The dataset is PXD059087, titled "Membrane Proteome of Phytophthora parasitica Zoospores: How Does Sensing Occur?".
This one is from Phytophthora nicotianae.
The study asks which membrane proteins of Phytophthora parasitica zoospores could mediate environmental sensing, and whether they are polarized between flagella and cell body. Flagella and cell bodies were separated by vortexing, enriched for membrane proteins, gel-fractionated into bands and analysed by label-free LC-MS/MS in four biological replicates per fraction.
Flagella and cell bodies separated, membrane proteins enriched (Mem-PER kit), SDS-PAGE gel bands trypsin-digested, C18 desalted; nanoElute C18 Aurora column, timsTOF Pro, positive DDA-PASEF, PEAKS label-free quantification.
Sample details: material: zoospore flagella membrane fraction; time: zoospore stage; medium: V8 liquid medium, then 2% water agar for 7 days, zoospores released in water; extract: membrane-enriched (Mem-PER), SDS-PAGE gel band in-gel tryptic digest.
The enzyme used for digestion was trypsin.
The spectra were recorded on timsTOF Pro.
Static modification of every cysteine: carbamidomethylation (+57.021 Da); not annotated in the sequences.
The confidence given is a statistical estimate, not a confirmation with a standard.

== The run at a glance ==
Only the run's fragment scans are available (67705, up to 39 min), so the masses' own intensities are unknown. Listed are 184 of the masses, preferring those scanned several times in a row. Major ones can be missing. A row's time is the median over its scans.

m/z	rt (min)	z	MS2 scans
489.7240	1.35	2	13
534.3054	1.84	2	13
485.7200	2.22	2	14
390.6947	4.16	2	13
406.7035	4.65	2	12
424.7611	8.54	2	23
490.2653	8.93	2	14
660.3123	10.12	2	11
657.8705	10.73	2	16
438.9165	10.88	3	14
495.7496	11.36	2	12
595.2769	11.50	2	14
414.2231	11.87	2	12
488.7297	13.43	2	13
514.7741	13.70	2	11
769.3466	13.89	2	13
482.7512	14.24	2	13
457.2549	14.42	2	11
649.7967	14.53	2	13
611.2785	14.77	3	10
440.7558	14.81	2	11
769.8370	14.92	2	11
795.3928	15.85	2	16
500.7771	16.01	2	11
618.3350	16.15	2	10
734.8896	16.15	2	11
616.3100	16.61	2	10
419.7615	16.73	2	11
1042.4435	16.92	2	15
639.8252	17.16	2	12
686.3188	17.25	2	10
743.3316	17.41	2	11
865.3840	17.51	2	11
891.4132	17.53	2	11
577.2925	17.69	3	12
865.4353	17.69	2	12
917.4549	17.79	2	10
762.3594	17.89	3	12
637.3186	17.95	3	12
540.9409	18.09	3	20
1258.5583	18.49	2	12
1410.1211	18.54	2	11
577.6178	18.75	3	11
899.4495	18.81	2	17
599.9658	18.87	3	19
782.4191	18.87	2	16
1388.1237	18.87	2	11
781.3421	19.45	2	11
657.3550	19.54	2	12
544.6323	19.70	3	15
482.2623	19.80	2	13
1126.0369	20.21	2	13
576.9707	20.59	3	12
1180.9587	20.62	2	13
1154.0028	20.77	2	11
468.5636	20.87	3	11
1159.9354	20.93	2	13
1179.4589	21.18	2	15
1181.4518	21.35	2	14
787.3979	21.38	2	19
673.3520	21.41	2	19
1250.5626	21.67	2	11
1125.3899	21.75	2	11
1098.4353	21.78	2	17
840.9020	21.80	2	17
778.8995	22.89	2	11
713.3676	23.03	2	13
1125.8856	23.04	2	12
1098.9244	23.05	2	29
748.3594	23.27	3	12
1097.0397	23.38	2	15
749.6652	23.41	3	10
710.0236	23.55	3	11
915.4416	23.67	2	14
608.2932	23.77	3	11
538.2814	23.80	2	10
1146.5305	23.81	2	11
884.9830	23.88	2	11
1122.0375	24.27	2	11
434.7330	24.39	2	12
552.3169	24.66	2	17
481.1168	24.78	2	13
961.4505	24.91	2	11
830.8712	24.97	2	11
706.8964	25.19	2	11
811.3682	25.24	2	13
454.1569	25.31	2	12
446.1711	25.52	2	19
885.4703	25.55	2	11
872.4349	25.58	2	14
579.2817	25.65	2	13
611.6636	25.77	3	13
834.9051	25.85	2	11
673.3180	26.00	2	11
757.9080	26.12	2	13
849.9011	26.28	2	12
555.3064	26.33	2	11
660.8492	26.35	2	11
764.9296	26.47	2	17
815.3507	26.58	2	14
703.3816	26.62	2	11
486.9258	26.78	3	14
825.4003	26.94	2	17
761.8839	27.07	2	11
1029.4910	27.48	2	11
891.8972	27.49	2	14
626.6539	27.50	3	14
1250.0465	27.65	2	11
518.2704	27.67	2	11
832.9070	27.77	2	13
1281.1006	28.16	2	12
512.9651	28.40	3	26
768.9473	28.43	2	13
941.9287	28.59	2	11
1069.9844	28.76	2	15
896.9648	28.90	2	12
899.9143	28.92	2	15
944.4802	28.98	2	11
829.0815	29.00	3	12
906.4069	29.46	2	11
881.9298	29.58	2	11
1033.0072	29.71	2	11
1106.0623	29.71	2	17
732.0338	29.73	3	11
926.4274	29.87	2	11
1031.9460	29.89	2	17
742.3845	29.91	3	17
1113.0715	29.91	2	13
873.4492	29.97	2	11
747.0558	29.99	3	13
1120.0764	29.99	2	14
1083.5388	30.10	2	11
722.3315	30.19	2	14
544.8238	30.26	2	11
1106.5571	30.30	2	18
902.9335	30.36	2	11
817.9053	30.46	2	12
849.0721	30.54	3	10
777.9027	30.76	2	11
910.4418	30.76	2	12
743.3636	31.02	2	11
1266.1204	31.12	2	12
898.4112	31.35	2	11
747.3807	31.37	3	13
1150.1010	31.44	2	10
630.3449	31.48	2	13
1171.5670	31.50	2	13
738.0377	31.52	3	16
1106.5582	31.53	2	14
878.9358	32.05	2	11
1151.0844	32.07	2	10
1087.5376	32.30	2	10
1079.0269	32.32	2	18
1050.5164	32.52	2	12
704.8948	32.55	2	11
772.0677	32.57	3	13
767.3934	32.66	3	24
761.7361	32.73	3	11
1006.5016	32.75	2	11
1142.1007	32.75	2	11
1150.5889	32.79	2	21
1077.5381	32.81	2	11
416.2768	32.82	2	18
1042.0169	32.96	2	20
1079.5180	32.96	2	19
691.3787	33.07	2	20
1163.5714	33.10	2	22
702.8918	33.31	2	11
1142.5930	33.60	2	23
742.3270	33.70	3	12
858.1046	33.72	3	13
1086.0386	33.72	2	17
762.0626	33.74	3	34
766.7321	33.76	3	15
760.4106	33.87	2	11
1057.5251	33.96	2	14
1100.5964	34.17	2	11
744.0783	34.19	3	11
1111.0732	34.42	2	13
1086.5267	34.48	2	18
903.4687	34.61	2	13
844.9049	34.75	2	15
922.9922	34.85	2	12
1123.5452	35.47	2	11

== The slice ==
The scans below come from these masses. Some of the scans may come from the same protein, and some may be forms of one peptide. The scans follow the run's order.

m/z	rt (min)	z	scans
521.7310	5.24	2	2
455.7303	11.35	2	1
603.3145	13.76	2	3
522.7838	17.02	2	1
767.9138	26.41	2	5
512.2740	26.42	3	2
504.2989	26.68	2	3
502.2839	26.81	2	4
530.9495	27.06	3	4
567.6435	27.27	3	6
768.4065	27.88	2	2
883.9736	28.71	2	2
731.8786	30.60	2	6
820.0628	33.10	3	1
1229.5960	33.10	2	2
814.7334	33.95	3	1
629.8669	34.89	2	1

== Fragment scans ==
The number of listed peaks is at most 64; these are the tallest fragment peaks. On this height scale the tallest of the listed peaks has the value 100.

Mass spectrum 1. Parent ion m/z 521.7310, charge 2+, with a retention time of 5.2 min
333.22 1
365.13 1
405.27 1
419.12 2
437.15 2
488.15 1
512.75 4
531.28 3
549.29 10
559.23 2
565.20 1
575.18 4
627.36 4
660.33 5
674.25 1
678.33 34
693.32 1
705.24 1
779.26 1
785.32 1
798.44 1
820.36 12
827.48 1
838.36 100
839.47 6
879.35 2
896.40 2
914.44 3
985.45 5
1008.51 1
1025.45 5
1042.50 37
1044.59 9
Plausible peptides:
#1 GFCEESSVK (confidence 99%)
Protein: Eukaryotic translation initiation factor 3 subunit K (AM587_10009749, W2G8K8)
Fragment assignments:
333.22 y(3)
549.29 y(5)
678.33 y(6)
838.36 y(7)
365.13 b(3)
531.28 y(5)-18
660.33 y(6)-18
820.36 y(7)-18
419.12 int. CEE
437.15 int. FCE

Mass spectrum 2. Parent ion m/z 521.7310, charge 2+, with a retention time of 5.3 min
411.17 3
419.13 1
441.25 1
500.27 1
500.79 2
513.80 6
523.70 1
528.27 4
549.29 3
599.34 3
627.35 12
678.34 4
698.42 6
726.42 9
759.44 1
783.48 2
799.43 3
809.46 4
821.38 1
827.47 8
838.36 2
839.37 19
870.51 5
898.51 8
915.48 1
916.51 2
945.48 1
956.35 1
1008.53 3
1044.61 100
Same precursor as scan 1 and at about the same time. The peaks in common include that scan's y(5), y(6) and y(7).
Plausible peptides:
#1 GFCEESSVK (confidence 90%)
Protein: Eukaryotic translation initiation factor 3 subunit K (AM587_10009749, W2G8K8)
Fragment assignments:
549.29 y(5)
678.34 y(6)
838.36 y(7)
411.17 y(7)-17^2

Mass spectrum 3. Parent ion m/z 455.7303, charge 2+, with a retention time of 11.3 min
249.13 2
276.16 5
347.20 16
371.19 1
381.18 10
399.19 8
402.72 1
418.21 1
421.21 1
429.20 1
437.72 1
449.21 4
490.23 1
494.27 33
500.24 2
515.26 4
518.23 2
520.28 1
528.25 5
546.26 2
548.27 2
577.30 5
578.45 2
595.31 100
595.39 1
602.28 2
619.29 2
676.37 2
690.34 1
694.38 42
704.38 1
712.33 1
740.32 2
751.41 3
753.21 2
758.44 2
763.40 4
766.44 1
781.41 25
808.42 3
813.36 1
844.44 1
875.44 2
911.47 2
Plausible peptides:
#1 ESVTFAEK (confidence 99%)
Protein: Eukaryotic translation initiation factor 3 subunit K (AM587_10009749, W2G8K8)
Fragment assignments:
276.16 y(2)
347.20 y(3)
494.27 y(4)
595.31 y(5)
694.38 y(6)
781.41 y(7)
577.30 y(5)-18
676.37 y(6)-18
763.40 y(7)-18
399.19 b(4)-18
546.26 b(5)-18
249.13 int. TF
449.21 int. TFAE

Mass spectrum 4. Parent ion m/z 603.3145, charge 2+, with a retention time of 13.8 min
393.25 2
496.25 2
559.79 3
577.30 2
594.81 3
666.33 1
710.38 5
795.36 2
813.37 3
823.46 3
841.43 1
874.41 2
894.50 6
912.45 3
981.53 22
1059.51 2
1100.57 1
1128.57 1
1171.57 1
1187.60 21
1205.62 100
Plausible peptides:
#1 SHSAISTEVFK (confidence 99%)
Protein: Eukaryotic translation initiation factor 3 subunit K (AM587_10009749, W2G8K8)
Fragment assignments:
393.25 y(3)
710.38 y(6)
823.46 y(7)
894.50 y(8)
981.53 y(9)
559.79 y(10)^2
496.25 b(5)
813.37 b(8)
912.45 b(9)
1059.51 b(10)
1100.57 y(10)-18
666.33 b(7)-18
795.36 b(8)-18
594.81 precursor-17^2
1205.62 precursor

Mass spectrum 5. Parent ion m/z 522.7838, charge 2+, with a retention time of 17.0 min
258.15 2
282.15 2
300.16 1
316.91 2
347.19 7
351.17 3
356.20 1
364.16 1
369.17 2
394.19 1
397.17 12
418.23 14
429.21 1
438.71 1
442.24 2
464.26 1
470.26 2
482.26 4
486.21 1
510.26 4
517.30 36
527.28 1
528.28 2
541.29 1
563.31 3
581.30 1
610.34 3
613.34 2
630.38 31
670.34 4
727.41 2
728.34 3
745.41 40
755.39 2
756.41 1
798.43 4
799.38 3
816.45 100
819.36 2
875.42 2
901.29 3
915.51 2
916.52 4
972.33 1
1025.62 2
Plausible peptides:
#1 EVADIVAAEK (confidence 99%)
Protein: Eukaryotic translation initiation factor 3 subunit K (AM587_10009749, W2G8K8)
Fragment assignments:
347.19 y(3)
418.23 y(4)
517.30 y(5)
630.38 y(6)
745.41 y(7)
816.45 y(8)
915.51 y(9)
727.41 y(7)-18
798.43 y(8)-18
282.15 b(3)-18
397.17 b(4)-18
510.26 b(5)-18

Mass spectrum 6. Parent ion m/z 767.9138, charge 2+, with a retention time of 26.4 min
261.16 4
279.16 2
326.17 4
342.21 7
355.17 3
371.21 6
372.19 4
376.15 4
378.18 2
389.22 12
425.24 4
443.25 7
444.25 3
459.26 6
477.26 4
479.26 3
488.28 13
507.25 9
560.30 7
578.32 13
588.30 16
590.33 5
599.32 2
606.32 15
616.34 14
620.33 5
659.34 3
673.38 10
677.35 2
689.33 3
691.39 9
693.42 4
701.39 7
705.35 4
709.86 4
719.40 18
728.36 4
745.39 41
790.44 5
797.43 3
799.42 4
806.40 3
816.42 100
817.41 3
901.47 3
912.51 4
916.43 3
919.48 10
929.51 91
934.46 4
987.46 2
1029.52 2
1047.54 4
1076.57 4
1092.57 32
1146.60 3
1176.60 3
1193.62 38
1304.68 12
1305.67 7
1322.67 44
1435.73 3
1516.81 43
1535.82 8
Plausible peptides:
#1 VLETYLAEQVQNK (confidence 99%)
Protein: Eukaryotic translation initiation factor 3 subunit K (AM587_10009749, W2G8K8)
Fragment assignments:
261.16 y(2)
389.22 y(3)
488.28 y(4)
616.34 y(5)
745.39 y(6)
816.42 y(7)
929.51 y(8)
1092.57 y(9)
1193.62 y(10)
1322.67 y(11)
342.21 b(3)
443.25 b(4)
606.32 b(5)
719.40 b(6)
790.44 b(7)
919.48 b(8)
1047.54 b(9)
1146.60 b(10)
372.19 y(3)-17
599.32 y(5)-17
728.36 y(6)-17
1176.60 y(10)-17
709.86 y(12)-17^2
425.24 b(4)-18
588.30 b(5)-18
701.39 b(6)-18
901.47 b(8)-18
1029.52 b(9)-18
578.32 a(5)
507.25 int. LETY

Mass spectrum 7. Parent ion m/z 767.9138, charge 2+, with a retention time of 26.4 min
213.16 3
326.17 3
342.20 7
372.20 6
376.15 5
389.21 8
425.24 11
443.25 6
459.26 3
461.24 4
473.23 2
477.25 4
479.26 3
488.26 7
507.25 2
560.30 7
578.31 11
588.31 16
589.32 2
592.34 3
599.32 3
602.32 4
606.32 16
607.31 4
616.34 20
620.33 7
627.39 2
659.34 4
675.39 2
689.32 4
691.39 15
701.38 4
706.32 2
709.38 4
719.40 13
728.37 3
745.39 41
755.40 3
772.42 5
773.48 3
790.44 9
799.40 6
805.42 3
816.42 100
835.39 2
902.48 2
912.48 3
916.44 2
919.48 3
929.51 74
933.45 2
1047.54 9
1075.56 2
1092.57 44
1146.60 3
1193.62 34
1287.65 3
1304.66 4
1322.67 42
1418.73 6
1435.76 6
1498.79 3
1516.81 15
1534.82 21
The same precursor as scan 6 and at about the same time. The peaks in common include scan 6's y(3), y(5), y(6), y(7), y(8), y(9), y(10) and y(11).
Plausible peptides:
#1 VLETYLAEQVQNK (confidence 99%)
Protein: Eukaryotic translation initiation factor 3 subunit K (AM587_10009749, W2G8K8)
Fragment assignments:
389.21 y(3)
616.34 y(5)
745.39 y(6)
816.42 y(7)
929.51 y(8)
1092.57 y(9)
1193.62 y(10)
1322.67 y(11)
1435.76 y(12)
342.20 b(3)
443.25 b(4)
606.32 b(5)
719.40 b(6)
790.44 b(7)
919.48 b(8)
1047.54 b(9)
599.32 y(5)-17
799.40 y(7)-17
912.48 y(8)-17
1304.66 y(11)-18
1418.73 y(12)-17
709.38 y(12)-18^2
425.24 b(4)-18
588.31 b(5)-18
772.42 b(7)-18
1534.82 precursor
507.25 int. LETY

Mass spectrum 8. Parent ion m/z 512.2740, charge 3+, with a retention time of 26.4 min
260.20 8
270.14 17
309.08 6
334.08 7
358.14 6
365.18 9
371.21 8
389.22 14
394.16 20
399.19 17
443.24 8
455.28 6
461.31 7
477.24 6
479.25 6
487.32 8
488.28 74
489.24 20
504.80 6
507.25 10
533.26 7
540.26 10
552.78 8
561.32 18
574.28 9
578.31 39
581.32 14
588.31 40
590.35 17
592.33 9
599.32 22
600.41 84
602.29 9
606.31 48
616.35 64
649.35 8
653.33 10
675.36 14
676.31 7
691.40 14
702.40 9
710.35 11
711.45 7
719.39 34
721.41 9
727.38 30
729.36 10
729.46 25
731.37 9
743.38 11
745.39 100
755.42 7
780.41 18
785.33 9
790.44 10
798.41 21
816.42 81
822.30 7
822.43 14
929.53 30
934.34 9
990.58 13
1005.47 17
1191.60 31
The same neutral mass as scan 6, in a different charge state and at about the same time. Shared peaks include that scan's b(5), b(6), b(7), y(3), y(4), y(5), y(6) and y(7).
Plausible peptides:
#1 VLETYLAEQVQNK (confidence 99%)
Protein: Eukaryotic translation initiation factor 3 subunit K (AM587_10009749, W2G8K8)
Fragment assignments:
389.22 y(3)
488.28 y(4)
616.35 y(5)
745.39 y(6)
816.42 y(7)
606.31 b(5)
719.39 b(6)
790.44 b(7)
371.21 y(3)-18
599.32 y(5)-17
727.38 y(6)-18
798.41 y(7)-18
653.33 y(11)-17^2
588.31 b(5)-18
394.16 int. ETY
507.25 int. LETY

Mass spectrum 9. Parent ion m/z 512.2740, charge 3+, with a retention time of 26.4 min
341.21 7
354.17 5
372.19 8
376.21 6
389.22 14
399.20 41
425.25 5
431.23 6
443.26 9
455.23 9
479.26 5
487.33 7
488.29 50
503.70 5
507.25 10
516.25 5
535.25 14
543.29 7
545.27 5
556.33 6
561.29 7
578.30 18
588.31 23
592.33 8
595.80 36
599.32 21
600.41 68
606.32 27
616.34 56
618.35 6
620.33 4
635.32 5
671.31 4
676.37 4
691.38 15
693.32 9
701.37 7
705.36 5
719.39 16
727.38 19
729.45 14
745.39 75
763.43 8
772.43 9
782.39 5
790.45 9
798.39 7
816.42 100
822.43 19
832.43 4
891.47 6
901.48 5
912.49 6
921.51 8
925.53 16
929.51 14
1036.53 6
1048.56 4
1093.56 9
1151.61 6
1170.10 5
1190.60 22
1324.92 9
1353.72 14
The same precursor as scan 8 and at about the same time. Recurring here: scan 8's b(5), b(6), b(7), y(3), y(4), y(5), y(6) and y(7).
Plausible peptides:
#1 VLETYLAEQVQNK (confidence 99%)
Protein: Eukaryotic translation initiation factor 3 subunit K (AM587_10009749, W2G8K8)
Fragment assignments:
389.22 y(3)
488.29 y(4)
616.34 y(5)
745.39 y(6)
816.42 y(7)
929.51 y(8)
443.26 b(4)
606.32 b(5)
719.39 b(6)
790.45 b(7)
372.19 y(3)-17
599.32 y(5)-17
727.38 y(6)-18
912.49 y(8)-17
588.31 b(5)-18
772.43 b(7)-18
901.48 b(8)-18
507.25 int. LETY

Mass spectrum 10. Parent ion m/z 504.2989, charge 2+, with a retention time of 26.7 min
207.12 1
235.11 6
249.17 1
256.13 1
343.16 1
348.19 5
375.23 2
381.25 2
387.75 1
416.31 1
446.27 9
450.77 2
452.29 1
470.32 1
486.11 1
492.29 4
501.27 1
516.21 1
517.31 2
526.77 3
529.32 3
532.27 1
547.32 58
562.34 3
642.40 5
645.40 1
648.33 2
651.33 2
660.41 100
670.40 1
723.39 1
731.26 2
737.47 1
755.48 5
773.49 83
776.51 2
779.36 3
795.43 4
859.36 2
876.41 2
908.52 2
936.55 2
Plausible peptides:
#1 AYILTAISR (confidence 99%)
Protein: Eukaryotic translation initiation factor 3 subunit K (AM587_10009749, W2G8K8)
Fragment assignments:
375.23 y(3)
446.27 y(4)
547.32 y(5)
660.41 y(6)
773.49 y(7)
936.55 y(8)
348.19 b(3)
529.32 y(5)-18
642.40 y(6)-18
755.48 y(7)-18

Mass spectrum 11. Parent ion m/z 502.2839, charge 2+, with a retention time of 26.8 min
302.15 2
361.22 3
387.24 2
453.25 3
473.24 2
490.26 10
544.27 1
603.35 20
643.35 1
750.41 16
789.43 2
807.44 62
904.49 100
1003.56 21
Plausible peptides:
#1 VPGFLESVR (confidence 99%)
Protein: Eukaryotic translation initiation factor 3 subunit K (AM587_10009749, W2G8K8)
Fragment assignments:
361.22 y(3)
490.26 y(4)
603.35 y(5)
750.41 y(6)
807.44 y(7)
904.49 y(8)
643.35 b(6)
473.24 y(4)-17
789.43 y(7)-18
1003.56 precursor
302.15 int. PGF

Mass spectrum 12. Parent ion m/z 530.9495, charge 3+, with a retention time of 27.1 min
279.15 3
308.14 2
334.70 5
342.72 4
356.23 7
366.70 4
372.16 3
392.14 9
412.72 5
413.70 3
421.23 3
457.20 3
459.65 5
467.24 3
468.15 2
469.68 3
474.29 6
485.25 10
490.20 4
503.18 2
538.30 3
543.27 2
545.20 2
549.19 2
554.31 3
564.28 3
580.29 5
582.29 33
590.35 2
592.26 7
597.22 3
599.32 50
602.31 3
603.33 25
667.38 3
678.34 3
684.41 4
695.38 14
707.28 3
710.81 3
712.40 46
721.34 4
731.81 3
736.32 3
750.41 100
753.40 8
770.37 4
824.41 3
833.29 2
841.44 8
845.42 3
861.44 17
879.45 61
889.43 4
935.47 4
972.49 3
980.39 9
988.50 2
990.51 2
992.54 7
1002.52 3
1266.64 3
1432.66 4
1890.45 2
Plausible peptides:
#1 KVQENIEFEDVLK (confidence 99%)
Protein: Eukaryotic translation initiation factor 3 subunit K (AM587_10009749, W2G8K8)
Fragment assignments:
474.29 y(4)
603.33 y(5)
750.41 y(6)
879.45 y(7)
992.54 y(8)
356.23 b(3)
599.32 b(5)
712.40 b(6)
841.44 b(7)
421.23 b(7)^2
988.50 b(8)
366.70 y(6)-18^2
861.44 y(7)-18
582.29 b(5)-17
695.38 b(6)-17
824.41 b(7)-17
412.72 b(7)-17^2
392.14 int. FED

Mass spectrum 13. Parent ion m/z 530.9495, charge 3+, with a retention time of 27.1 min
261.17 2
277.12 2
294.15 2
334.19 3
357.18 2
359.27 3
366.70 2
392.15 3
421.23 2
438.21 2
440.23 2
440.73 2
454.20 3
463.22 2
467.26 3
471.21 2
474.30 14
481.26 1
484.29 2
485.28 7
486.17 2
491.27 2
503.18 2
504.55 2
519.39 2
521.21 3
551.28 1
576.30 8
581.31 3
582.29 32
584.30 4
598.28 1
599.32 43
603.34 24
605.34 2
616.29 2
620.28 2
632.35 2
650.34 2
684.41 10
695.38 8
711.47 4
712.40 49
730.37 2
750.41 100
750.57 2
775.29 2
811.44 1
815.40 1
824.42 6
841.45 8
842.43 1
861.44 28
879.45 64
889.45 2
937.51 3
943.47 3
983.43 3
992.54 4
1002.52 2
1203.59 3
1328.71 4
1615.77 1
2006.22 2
Same precursor as scan 12 and at about the same time. Recurring here: scan 12's b(6), b(7), b(7)^2, y(4), y(5), y(6), y(7) and y(8).
Plausible peptides:
#1 KVQENIEFEDVLK (confidence 99%)
Protein: Eukaryotic translation initiation factor 3 subunit K (AM587_10009749, W2G8K8)
Fragment assignments:
359.27 y(3)
474.30 y(4)
603.34 y(5)
750.41 y(6)
879.45 y(7)
440.23 y(7)^2
992.54 y(8)
485.28 b(4)
599.32 b(5)
712.40 b(6)
841.45 b(7)
421.23 b(7)^2
366.70 y(6)-18^2
861.44 y(7)-18
467.26 b(4)-18
581.31 b(5)-18
582.29 b(5)-17
695.38 b(6)-17
824.42 b(7)-17
684.41 a(6)
357.18 int. VQE
392.15 int. FED

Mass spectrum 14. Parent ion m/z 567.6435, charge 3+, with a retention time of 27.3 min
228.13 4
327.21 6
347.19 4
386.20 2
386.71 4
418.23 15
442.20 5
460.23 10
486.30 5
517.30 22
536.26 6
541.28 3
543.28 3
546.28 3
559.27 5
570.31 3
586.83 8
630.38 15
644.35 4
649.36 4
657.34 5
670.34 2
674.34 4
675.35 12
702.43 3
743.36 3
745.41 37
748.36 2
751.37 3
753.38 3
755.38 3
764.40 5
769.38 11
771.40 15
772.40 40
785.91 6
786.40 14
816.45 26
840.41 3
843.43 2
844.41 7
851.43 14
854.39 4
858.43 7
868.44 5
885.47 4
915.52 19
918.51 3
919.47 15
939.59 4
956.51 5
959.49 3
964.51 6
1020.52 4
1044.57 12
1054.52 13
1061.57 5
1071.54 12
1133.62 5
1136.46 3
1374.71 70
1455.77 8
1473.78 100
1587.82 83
Against scan 5, the neutral mass is about 656.36 Da heavier. The peaks in common include scan 5's y(3), y(4), y(5), y(6), y(7), y(8) and y(9).
Plausible peptides:
#1 LNVSDKEVADIVAAEK (confidence 99%)
Protein: Eukaryotic translation initiation factor 3 subunit K (AM587_10009749, W2G8K8)
Fragment assignments:
347.19 y(3)
418.23 y(4)
517.30 y(5)
630.38 y(6)
745.41 y(7)
816.45 y(8)
915.52 y(9)
1044.57 y(10)
586.83 y(11)^2
644.35 y(12)^2
1374.71 y(13)
1473.78 y(14)
1587.82 y(15)
228.13 b(2)
327.21 b(3)
786.40 b(7)
885.47 b(8)
956.51 b(9)
1071.54 b(10)
1455.77 y(14)-18
785.91 y(15)-17^2
769.38 b(7)-17
868.44 b(8)-17
1054.52 b(10)-17

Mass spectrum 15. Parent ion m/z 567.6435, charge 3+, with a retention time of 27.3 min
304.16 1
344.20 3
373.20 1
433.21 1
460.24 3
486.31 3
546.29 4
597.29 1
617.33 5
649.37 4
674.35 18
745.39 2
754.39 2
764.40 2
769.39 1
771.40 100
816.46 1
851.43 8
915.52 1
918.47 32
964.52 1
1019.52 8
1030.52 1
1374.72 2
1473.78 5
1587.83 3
Same precursor as scan 14 and at about the same time. The peaks in common include scan 14's y(8), y(9), y(13), y(14) and y(15).
Plausible peptides:
#1 LNVSDKEVADIVAAEK (confidence 90%)
Protein: Eukaryotic translation initiation factor 3 subunit K (AM587_10009749, W2G8K8)
Fragment assignments:
816.46 y(8)
915.52 y(9)
1374.72 y(13)
1473.78 y(14)
1587.83 y(15)
769.39 b(7)-17
Probable co-eluting peptide: LTFPGAIEER, charge 2, m/z 566.81; its peaks: y(2) 304.16, y(4) 546.29, y(5) 617.33, y(6) 674.35, y(7) 771.40, y(8) 918.47, y(9) 1019.52

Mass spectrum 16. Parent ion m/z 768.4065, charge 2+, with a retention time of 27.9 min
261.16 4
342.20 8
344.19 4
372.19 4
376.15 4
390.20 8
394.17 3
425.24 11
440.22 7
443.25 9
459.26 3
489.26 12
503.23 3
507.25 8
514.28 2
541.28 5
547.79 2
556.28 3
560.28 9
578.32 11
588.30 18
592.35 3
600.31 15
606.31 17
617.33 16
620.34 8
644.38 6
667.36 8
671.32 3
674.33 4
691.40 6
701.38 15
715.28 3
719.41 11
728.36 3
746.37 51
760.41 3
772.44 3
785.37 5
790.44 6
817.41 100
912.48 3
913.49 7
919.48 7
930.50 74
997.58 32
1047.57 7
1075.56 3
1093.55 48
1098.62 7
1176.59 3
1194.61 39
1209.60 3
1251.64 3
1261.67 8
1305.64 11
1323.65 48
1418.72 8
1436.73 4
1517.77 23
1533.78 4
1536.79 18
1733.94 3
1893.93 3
Against scan 6, this peptide measures about 0.99 Da heavier. Shared peaks include that scan's b(3), b(4), b(5), b(6), b(7), b(8) and y(2). Shifted by that mass: scan 6's y(3) to 390.20, y(4) to 489.26, y(5) to 617.33, y(6) to 746.37, y(7) to 817.41.
Plausible peptides:
#1 VLETYLAEQVQ[+0.9840]NK (confidence 85%)
#2 VLETYLAEQVQN[+0.9840]K (confidence 10%)
Same sequence; the site is what is uncertain.
Protein: Eukaryotic translation initiation factor 3 subunit K (AM587_10009749, W2G8K8)
Fragment assignments for the leading candidate:
261.16 y(2)
390.20 y(3)
489.26 y(4)
617.33 y(5)
746.37 y(6)
817.41 y(7)
930.50 y(8)
1093.55 y(9)
1194.61 y(10)
1323.65 y(11)
1436.73 y(12)
342.20 b(3)
443.25 b(4)
606.31 b(5)
719.41 b(6)
790.44 b(7)
919.48 b(8)
372.19 y(3)-18
728.36 y(6)-18
912.48 y(8)-18
1075.56 y(9)-18
1176.59 y(10)-18
1305.64 y(11)-18
1418.72 y(12)-18
425.24 b(4)-18
588.30 b(5)-18
701.38 b(6)-18
578.32 a(5)
507.25 int. LETY

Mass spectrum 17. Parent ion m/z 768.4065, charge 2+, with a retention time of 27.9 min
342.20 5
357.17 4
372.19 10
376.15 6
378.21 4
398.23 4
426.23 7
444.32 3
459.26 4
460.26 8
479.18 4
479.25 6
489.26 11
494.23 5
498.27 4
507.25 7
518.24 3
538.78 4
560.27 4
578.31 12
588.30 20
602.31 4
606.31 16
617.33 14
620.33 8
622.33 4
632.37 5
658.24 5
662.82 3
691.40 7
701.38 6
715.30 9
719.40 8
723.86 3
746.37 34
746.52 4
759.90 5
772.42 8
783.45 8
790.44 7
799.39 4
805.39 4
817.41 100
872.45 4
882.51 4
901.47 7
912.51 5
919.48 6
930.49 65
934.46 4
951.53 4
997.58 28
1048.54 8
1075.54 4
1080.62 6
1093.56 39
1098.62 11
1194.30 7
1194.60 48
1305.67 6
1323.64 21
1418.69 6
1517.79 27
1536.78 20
Plausible peptides:
#1 VLETYLAEQVQN[+0.9840]K (confidence 45%)
#2 VLETYLAEQVQ[+0.9840]NK (confidence 40%)
#3 VLETYLAEQ[+0.9840]VQNK (confidence 10%)
Same sequence; the site is what is uncertain.
Protein: Eukaryotic translation initiation factor 3 subunit K (AM587_10009749, W2G8K8)
Fragment assignments for the leading candidate:
617.33 y(5)
746.37 y(6)
817.41 y(7)
930.49 y(8)
1093.56 y(9)
1194.60 y(10)
1323.64 y(11)
342.20 b(3)
606.31 b(5)
719.40 b(6)
790.44 b(7)
919.48 b(8)
372.19 y(3)-18
799.39 y(7)-18
1075.54 y(9)-18
588.30 b(5)-18
701.38 b(6)-18
772.42 b(7)-18
901.47 b(8)-18
691.40 a(6)
759.90 precursor-17^2
507.25 int. LETY

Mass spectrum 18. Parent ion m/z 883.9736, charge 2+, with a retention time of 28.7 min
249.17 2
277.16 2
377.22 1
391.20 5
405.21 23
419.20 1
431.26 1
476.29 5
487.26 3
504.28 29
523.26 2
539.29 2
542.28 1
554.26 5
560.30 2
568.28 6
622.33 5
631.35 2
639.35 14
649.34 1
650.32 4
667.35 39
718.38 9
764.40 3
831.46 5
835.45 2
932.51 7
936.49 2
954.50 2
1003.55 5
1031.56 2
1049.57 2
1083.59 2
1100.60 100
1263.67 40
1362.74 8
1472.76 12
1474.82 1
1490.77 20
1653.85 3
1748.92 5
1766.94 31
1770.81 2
Plausible peptides:
#1 LYQVYPATISAENVAK (confidence 99%)
Protein: Eukaryotic translation initiation factor 3 subunit K (AM587_10009749, W2G8K8)
Fragment assignments:
431.26 y(4)
560.30 y(5)
631.35 y(6)
718.38 y(7)
831.46 y(8)
932.51 y(9)
1003.55 y(10)
1100.60 y(11)
1263.67 y(12)
1362.74 y(13)
1653.85 y(15)
277.16 b(2)
405.21 b(3)
504.28 b(4)
667.35 b(5)
764.40 b(6)
835.45 b(7)
936.49 b(8)
1049.57 b(9)
487.26 b(4)-17
649.34 b(5)-18
650.32 b(5)-17
1031.56 b(9)-18
377.22 a(3)
476.29 a(4)
639.35 a(5)
1766.94 precursor
391.20 int. YQV
554.26 int. YQVY

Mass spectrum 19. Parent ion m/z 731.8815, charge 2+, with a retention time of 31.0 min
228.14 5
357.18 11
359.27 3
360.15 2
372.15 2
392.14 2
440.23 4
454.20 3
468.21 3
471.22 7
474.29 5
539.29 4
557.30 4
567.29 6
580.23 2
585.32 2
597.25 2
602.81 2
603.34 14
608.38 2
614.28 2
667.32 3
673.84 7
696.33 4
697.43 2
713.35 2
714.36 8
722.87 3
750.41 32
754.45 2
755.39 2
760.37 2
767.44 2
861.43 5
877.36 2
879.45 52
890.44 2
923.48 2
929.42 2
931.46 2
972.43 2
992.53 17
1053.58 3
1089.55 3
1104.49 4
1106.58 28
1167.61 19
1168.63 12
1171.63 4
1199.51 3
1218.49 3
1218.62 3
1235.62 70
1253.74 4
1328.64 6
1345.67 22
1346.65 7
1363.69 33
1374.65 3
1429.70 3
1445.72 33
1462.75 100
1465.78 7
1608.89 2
Relative to scan 12, the neutral mass is about 128.08 Da lighter. Recurring here: scan 12's y(4), y(5), y(6), y(7) and y(8). Moved by the same mass: scan 12's b(7) to 713.35 (b(6) here).
Plausible peptides:
#1 VQENIEFEDVLK (confidence 99%)
Protein: Eukaryotic translation initiation factor 3 subunit K (AM587_10009749, W2G8K8)
Fragment assignments:
359.27 y(3)
474.29 y(4)
603.34 y(5)
750.41 y(6)
879.45 y(7)
440.23 y(7)^2
992.53 y(8)
1106.58 y(9)
1235.62 y(10)
1363.69 y(11)
228.14 b(2)
357.18 b(3)
471.22 b(4)
713.35 b(6)
1104.49 b(9)
585.32 y(5)-18
861.43 y(7)-18
1089.55 y(9)-17
1345.67 y(11)-18
1346.65 y(11)-17
673.84 y(11)-17^2
454.20 b(4)-17
696.33 b(6)-17
972.43 b(8)-17
722.87 precursor-18^2
1462.75 precursor
372.15 int. QEN

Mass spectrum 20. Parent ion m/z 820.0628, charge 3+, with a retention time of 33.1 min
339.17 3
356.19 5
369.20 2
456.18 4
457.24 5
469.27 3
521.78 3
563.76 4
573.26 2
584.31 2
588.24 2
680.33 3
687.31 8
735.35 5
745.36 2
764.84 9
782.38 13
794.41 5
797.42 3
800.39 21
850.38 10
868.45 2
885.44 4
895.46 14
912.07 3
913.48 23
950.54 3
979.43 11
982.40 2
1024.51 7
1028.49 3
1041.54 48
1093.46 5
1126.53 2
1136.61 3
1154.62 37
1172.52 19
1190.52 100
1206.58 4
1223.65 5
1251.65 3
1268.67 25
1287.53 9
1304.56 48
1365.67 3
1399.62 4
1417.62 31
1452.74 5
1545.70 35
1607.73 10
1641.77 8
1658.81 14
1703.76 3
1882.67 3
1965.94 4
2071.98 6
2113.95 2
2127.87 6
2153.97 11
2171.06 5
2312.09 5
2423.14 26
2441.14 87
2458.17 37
Plausible peptides:
#1 WTVADNLIQINPNEDNQM[+15.9949]QAK (confidence 99%)
Protein: Eukaryotic translation initiation factor 3 subunit K (AM587_10009749, W2G8K8)
Fragment assignments:
735.35 y(6)
850.38 y(7)
979.43 y(8)
1093.46 y(9)
1190.52 y(10)
1304.56 y(11)
1417.62 y(12)
1545.70 y(13)
1658.81 y(14)
2071.98 y(18)
2171.06 y(19)
687.31 b(6)
800.39 b(7)
913.48 b(8)
1041.54 b(9)
1154.62 b(10)
1268.67 b(11)
1965.94 b(17)
2312.09 b(20)
1172.52 y(10)-18
1287.53 y(11)-17
1399.62 y(12)-18
764.84 y(13)-17^2
1641.77 y(14)-17
782.38 b(7)-18
895.46 b(8)-18
1024.51 b(9)-17
1136.61 b(10)-18
1251.65 b(11)-17
2458.17 precursor
356.19 int. QIN

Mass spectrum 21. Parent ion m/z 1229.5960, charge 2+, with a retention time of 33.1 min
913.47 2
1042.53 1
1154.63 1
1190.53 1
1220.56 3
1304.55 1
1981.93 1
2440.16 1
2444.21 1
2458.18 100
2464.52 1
Same neutral mass as scan 20, in a different charge state and at about the same time. Recurring here: that scan's b(8), b(10), y(10) and y(11).
Plausible peptides:
#1 WTVADNLIQINPNEDNQM[+15.9949]QAK (confidence 60%)
Protein: Eukaryotic translation initiation factor 3 subunit K (AM587_10009749, W2G8K8), if the peptide is right
Fragment assignments:
1190.53 y(10)
1304.55 y(11)
913.47 b(8)
1154.63 b(10)
1220.56 precursor-18^2

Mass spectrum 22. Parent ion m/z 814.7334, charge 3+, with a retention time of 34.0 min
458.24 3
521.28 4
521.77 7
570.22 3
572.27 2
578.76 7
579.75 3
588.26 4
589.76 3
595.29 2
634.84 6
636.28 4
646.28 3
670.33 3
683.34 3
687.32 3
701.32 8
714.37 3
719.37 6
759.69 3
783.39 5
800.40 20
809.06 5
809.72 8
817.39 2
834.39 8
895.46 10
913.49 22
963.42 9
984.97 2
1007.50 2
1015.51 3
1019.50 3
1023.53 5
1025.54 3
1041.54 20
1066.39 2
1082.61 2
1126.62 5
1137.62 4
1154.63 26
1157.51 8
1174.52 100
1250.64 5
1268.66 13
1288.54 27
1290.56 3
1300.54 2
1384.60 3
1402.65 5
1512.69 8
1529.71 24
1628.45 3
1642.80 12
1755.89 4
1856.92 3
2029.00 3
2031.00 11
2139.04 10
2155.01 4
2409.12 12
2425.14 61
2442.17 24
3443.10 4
Compared with scan 20, the neutral mass is about 15.99 Da lighter. Shared peaks include that scan's b(6), b(7), b(8), b(9), b(10) and b(11). Moved by the same mass: that scan's y(7) to 834.39, y(10) to 1174.52, y(11) to 1288.54, y(13) to 1529.71, y(14) to 1642.80.
Plausible peptides:
#1 WTVADNLIQINPNEDNQMQAK (confidence 99%)
Protein: Eukaryotic translation initiation factor 3 subunit K (AM587_10009749, W2G8K8)
Fragment assignments:
834.39 y(7)
963.42 y(8)
1174.52 y(10)
1288.54 y(11)
701.32 y(12)^2
1529.71 y(13)
1642.80 y(14)
1755.89 y(15)
2155.01 y(19)
458.24 b(4)
687.32 b(6)
800.40 b(7)
913.49 b(8)
1041.54 b(9)
1154.63 b(10)
1268.66 b(11)
1157.51 y(10)-17
578.76 y(10)-18^2
636.28 y(11)-17^2
1384.60 y(12)-17
1512.69 y(13)-17
1019.50 y(18)-18^2
895.46 b(8)-18
1023.53 b(9)-18
1137.62 b(10)-17
1250.64 b(11)-18
1126.62 a(10)
809.06 precursor-17^3
2442.17 precursor
570.22 int. PNEDN

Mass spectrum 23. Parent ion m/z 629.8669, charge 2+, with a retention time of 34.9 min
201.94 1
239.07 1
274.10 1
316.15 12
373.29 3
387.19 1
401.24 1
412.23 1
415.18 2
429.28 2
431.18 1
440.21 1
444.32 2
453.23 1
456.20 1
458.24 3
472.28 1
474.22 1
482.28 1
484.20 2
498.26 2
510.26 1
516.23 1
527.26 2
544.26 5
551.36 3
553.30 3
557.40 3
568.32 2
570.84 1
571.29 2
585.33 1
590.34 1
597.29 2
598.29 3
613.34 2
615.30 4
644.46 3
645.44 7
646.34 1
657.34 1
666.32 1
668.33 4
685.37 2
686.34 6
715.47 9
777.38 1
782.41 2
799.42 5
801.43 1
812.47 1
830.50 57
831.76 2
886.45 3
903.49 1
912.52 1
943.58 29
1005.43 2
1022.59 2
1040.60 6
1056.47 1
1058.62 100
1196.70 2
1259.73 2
Plausible peptides:
#1 TVDIDASLALLK (confidence 99%)
Protein: Eukaryotic translation initiation factor 3 subunit K (AM587_10009749, W2G8K8)
Fragment assignments:
373.29 y(3)
444.32 y(4)
557.40 y(5)
715.47 y(7)
830.50 y(8)
943.58 y(9)
1058.62 y(10)
316.15 b(3)
544.26 b(5)
615.30 b(6)
886.45 b(9)
1040.60 y(10)-18
597.29 b(6)-18
274.10 int. DAS
387.19 int. IDAS
415.18 int. DIDA

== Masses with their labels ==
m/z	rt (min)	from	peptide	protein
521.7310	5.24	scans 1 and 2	GFCEESSVK	Eukaryotic translation initiation factor 3 subunit K (W2G8K8)
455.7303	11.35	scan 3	ESVTFAEK	Eukaryotic translation initiation factor 3 subunit K (W2G8K8)
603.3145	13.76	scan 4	SHSAISTEVFK	Eukaryotic translation initiation factor 3 subunit K (W2G8K8)
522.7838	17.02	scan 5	EVADIVAAEK	Eukaryotic translation initiation factor 3 subunit K (W2G8K8)
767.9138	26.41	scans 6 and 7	VLETYLAEQVQNK	Eukaryotic translation initiation factor 3 subunit K (W2G8K8)
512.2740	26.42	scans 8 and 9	VLETYLAEQVQNK	Eukaryotic translation initiation factor 3 subunit K (W2G8K8)
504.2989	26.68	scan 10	AYILTAISR	Eukaryotic translation initiation factor 3 subunit K (W2G8K8)
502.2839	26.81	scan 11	VPGFLESVR	Eukaryotic translation initiation factor 3 subunit K (W2G8K8)
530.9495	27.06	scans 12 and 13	KVQENIEFEDVLK	Eukaryotic translation initiation factor 3 subunit K (W2G8K8)
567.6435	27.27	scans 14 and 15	LNVSDKEVADIVAAEK	Eukaryotic translation initiation factor 3 subunit K (W2G8K8)
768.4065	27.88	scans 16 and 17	VLETYLAEQVQ[+0.9840]NK (site uncertain)	Eukaryotic translation initiation factor 3 subunit K (W2G8K8)
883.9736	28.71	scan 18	LYQVYPATISAENVAK	Eukaryotic translation initiation factor 3 subunit K (W2G8K8)
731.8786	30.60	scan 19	VQENIEFEDVLK	Eukaryotic translation initiation factor 3 subunit K (W2G8K8)
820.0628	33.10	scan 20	WTVADNLIQINPNEDNQM[+15.9949]QAK	Eukaryotic translation initiation factor 3 subunit K (W2G8K8)
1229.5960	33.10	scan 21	WTVADNLIQINPNEDNQM[+15.9949]QAK (uncertain)	Eukaryotic translation initiation factor 3 subunit K (W2G8K8), if the peptide is right
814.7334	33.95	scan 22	WTVADNLIQINPNEDNQMQAK	Eukaryotic translation initiation factor 3 subunit K (W2G8K8)
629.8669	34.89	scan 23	TVDIDASLALLK	Eukaryotic translation initiation factor 3 subunit K (W2G8K8)

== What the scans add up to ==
- Scans 1, 2, 3, 4, 5, 6, 7, 8, 9, 10, 11, 12, 13, 14, 15, 16, 17, 18, 19, 20, 22 and 23: 13 peptides of Eukaryotic translation initiation factor 3 subunit K (AM587_10009749, W2G8K8). These scans cover residues 33-82, 134-170 and 173-222 of its 229 residues. Scan 21 may belong here too.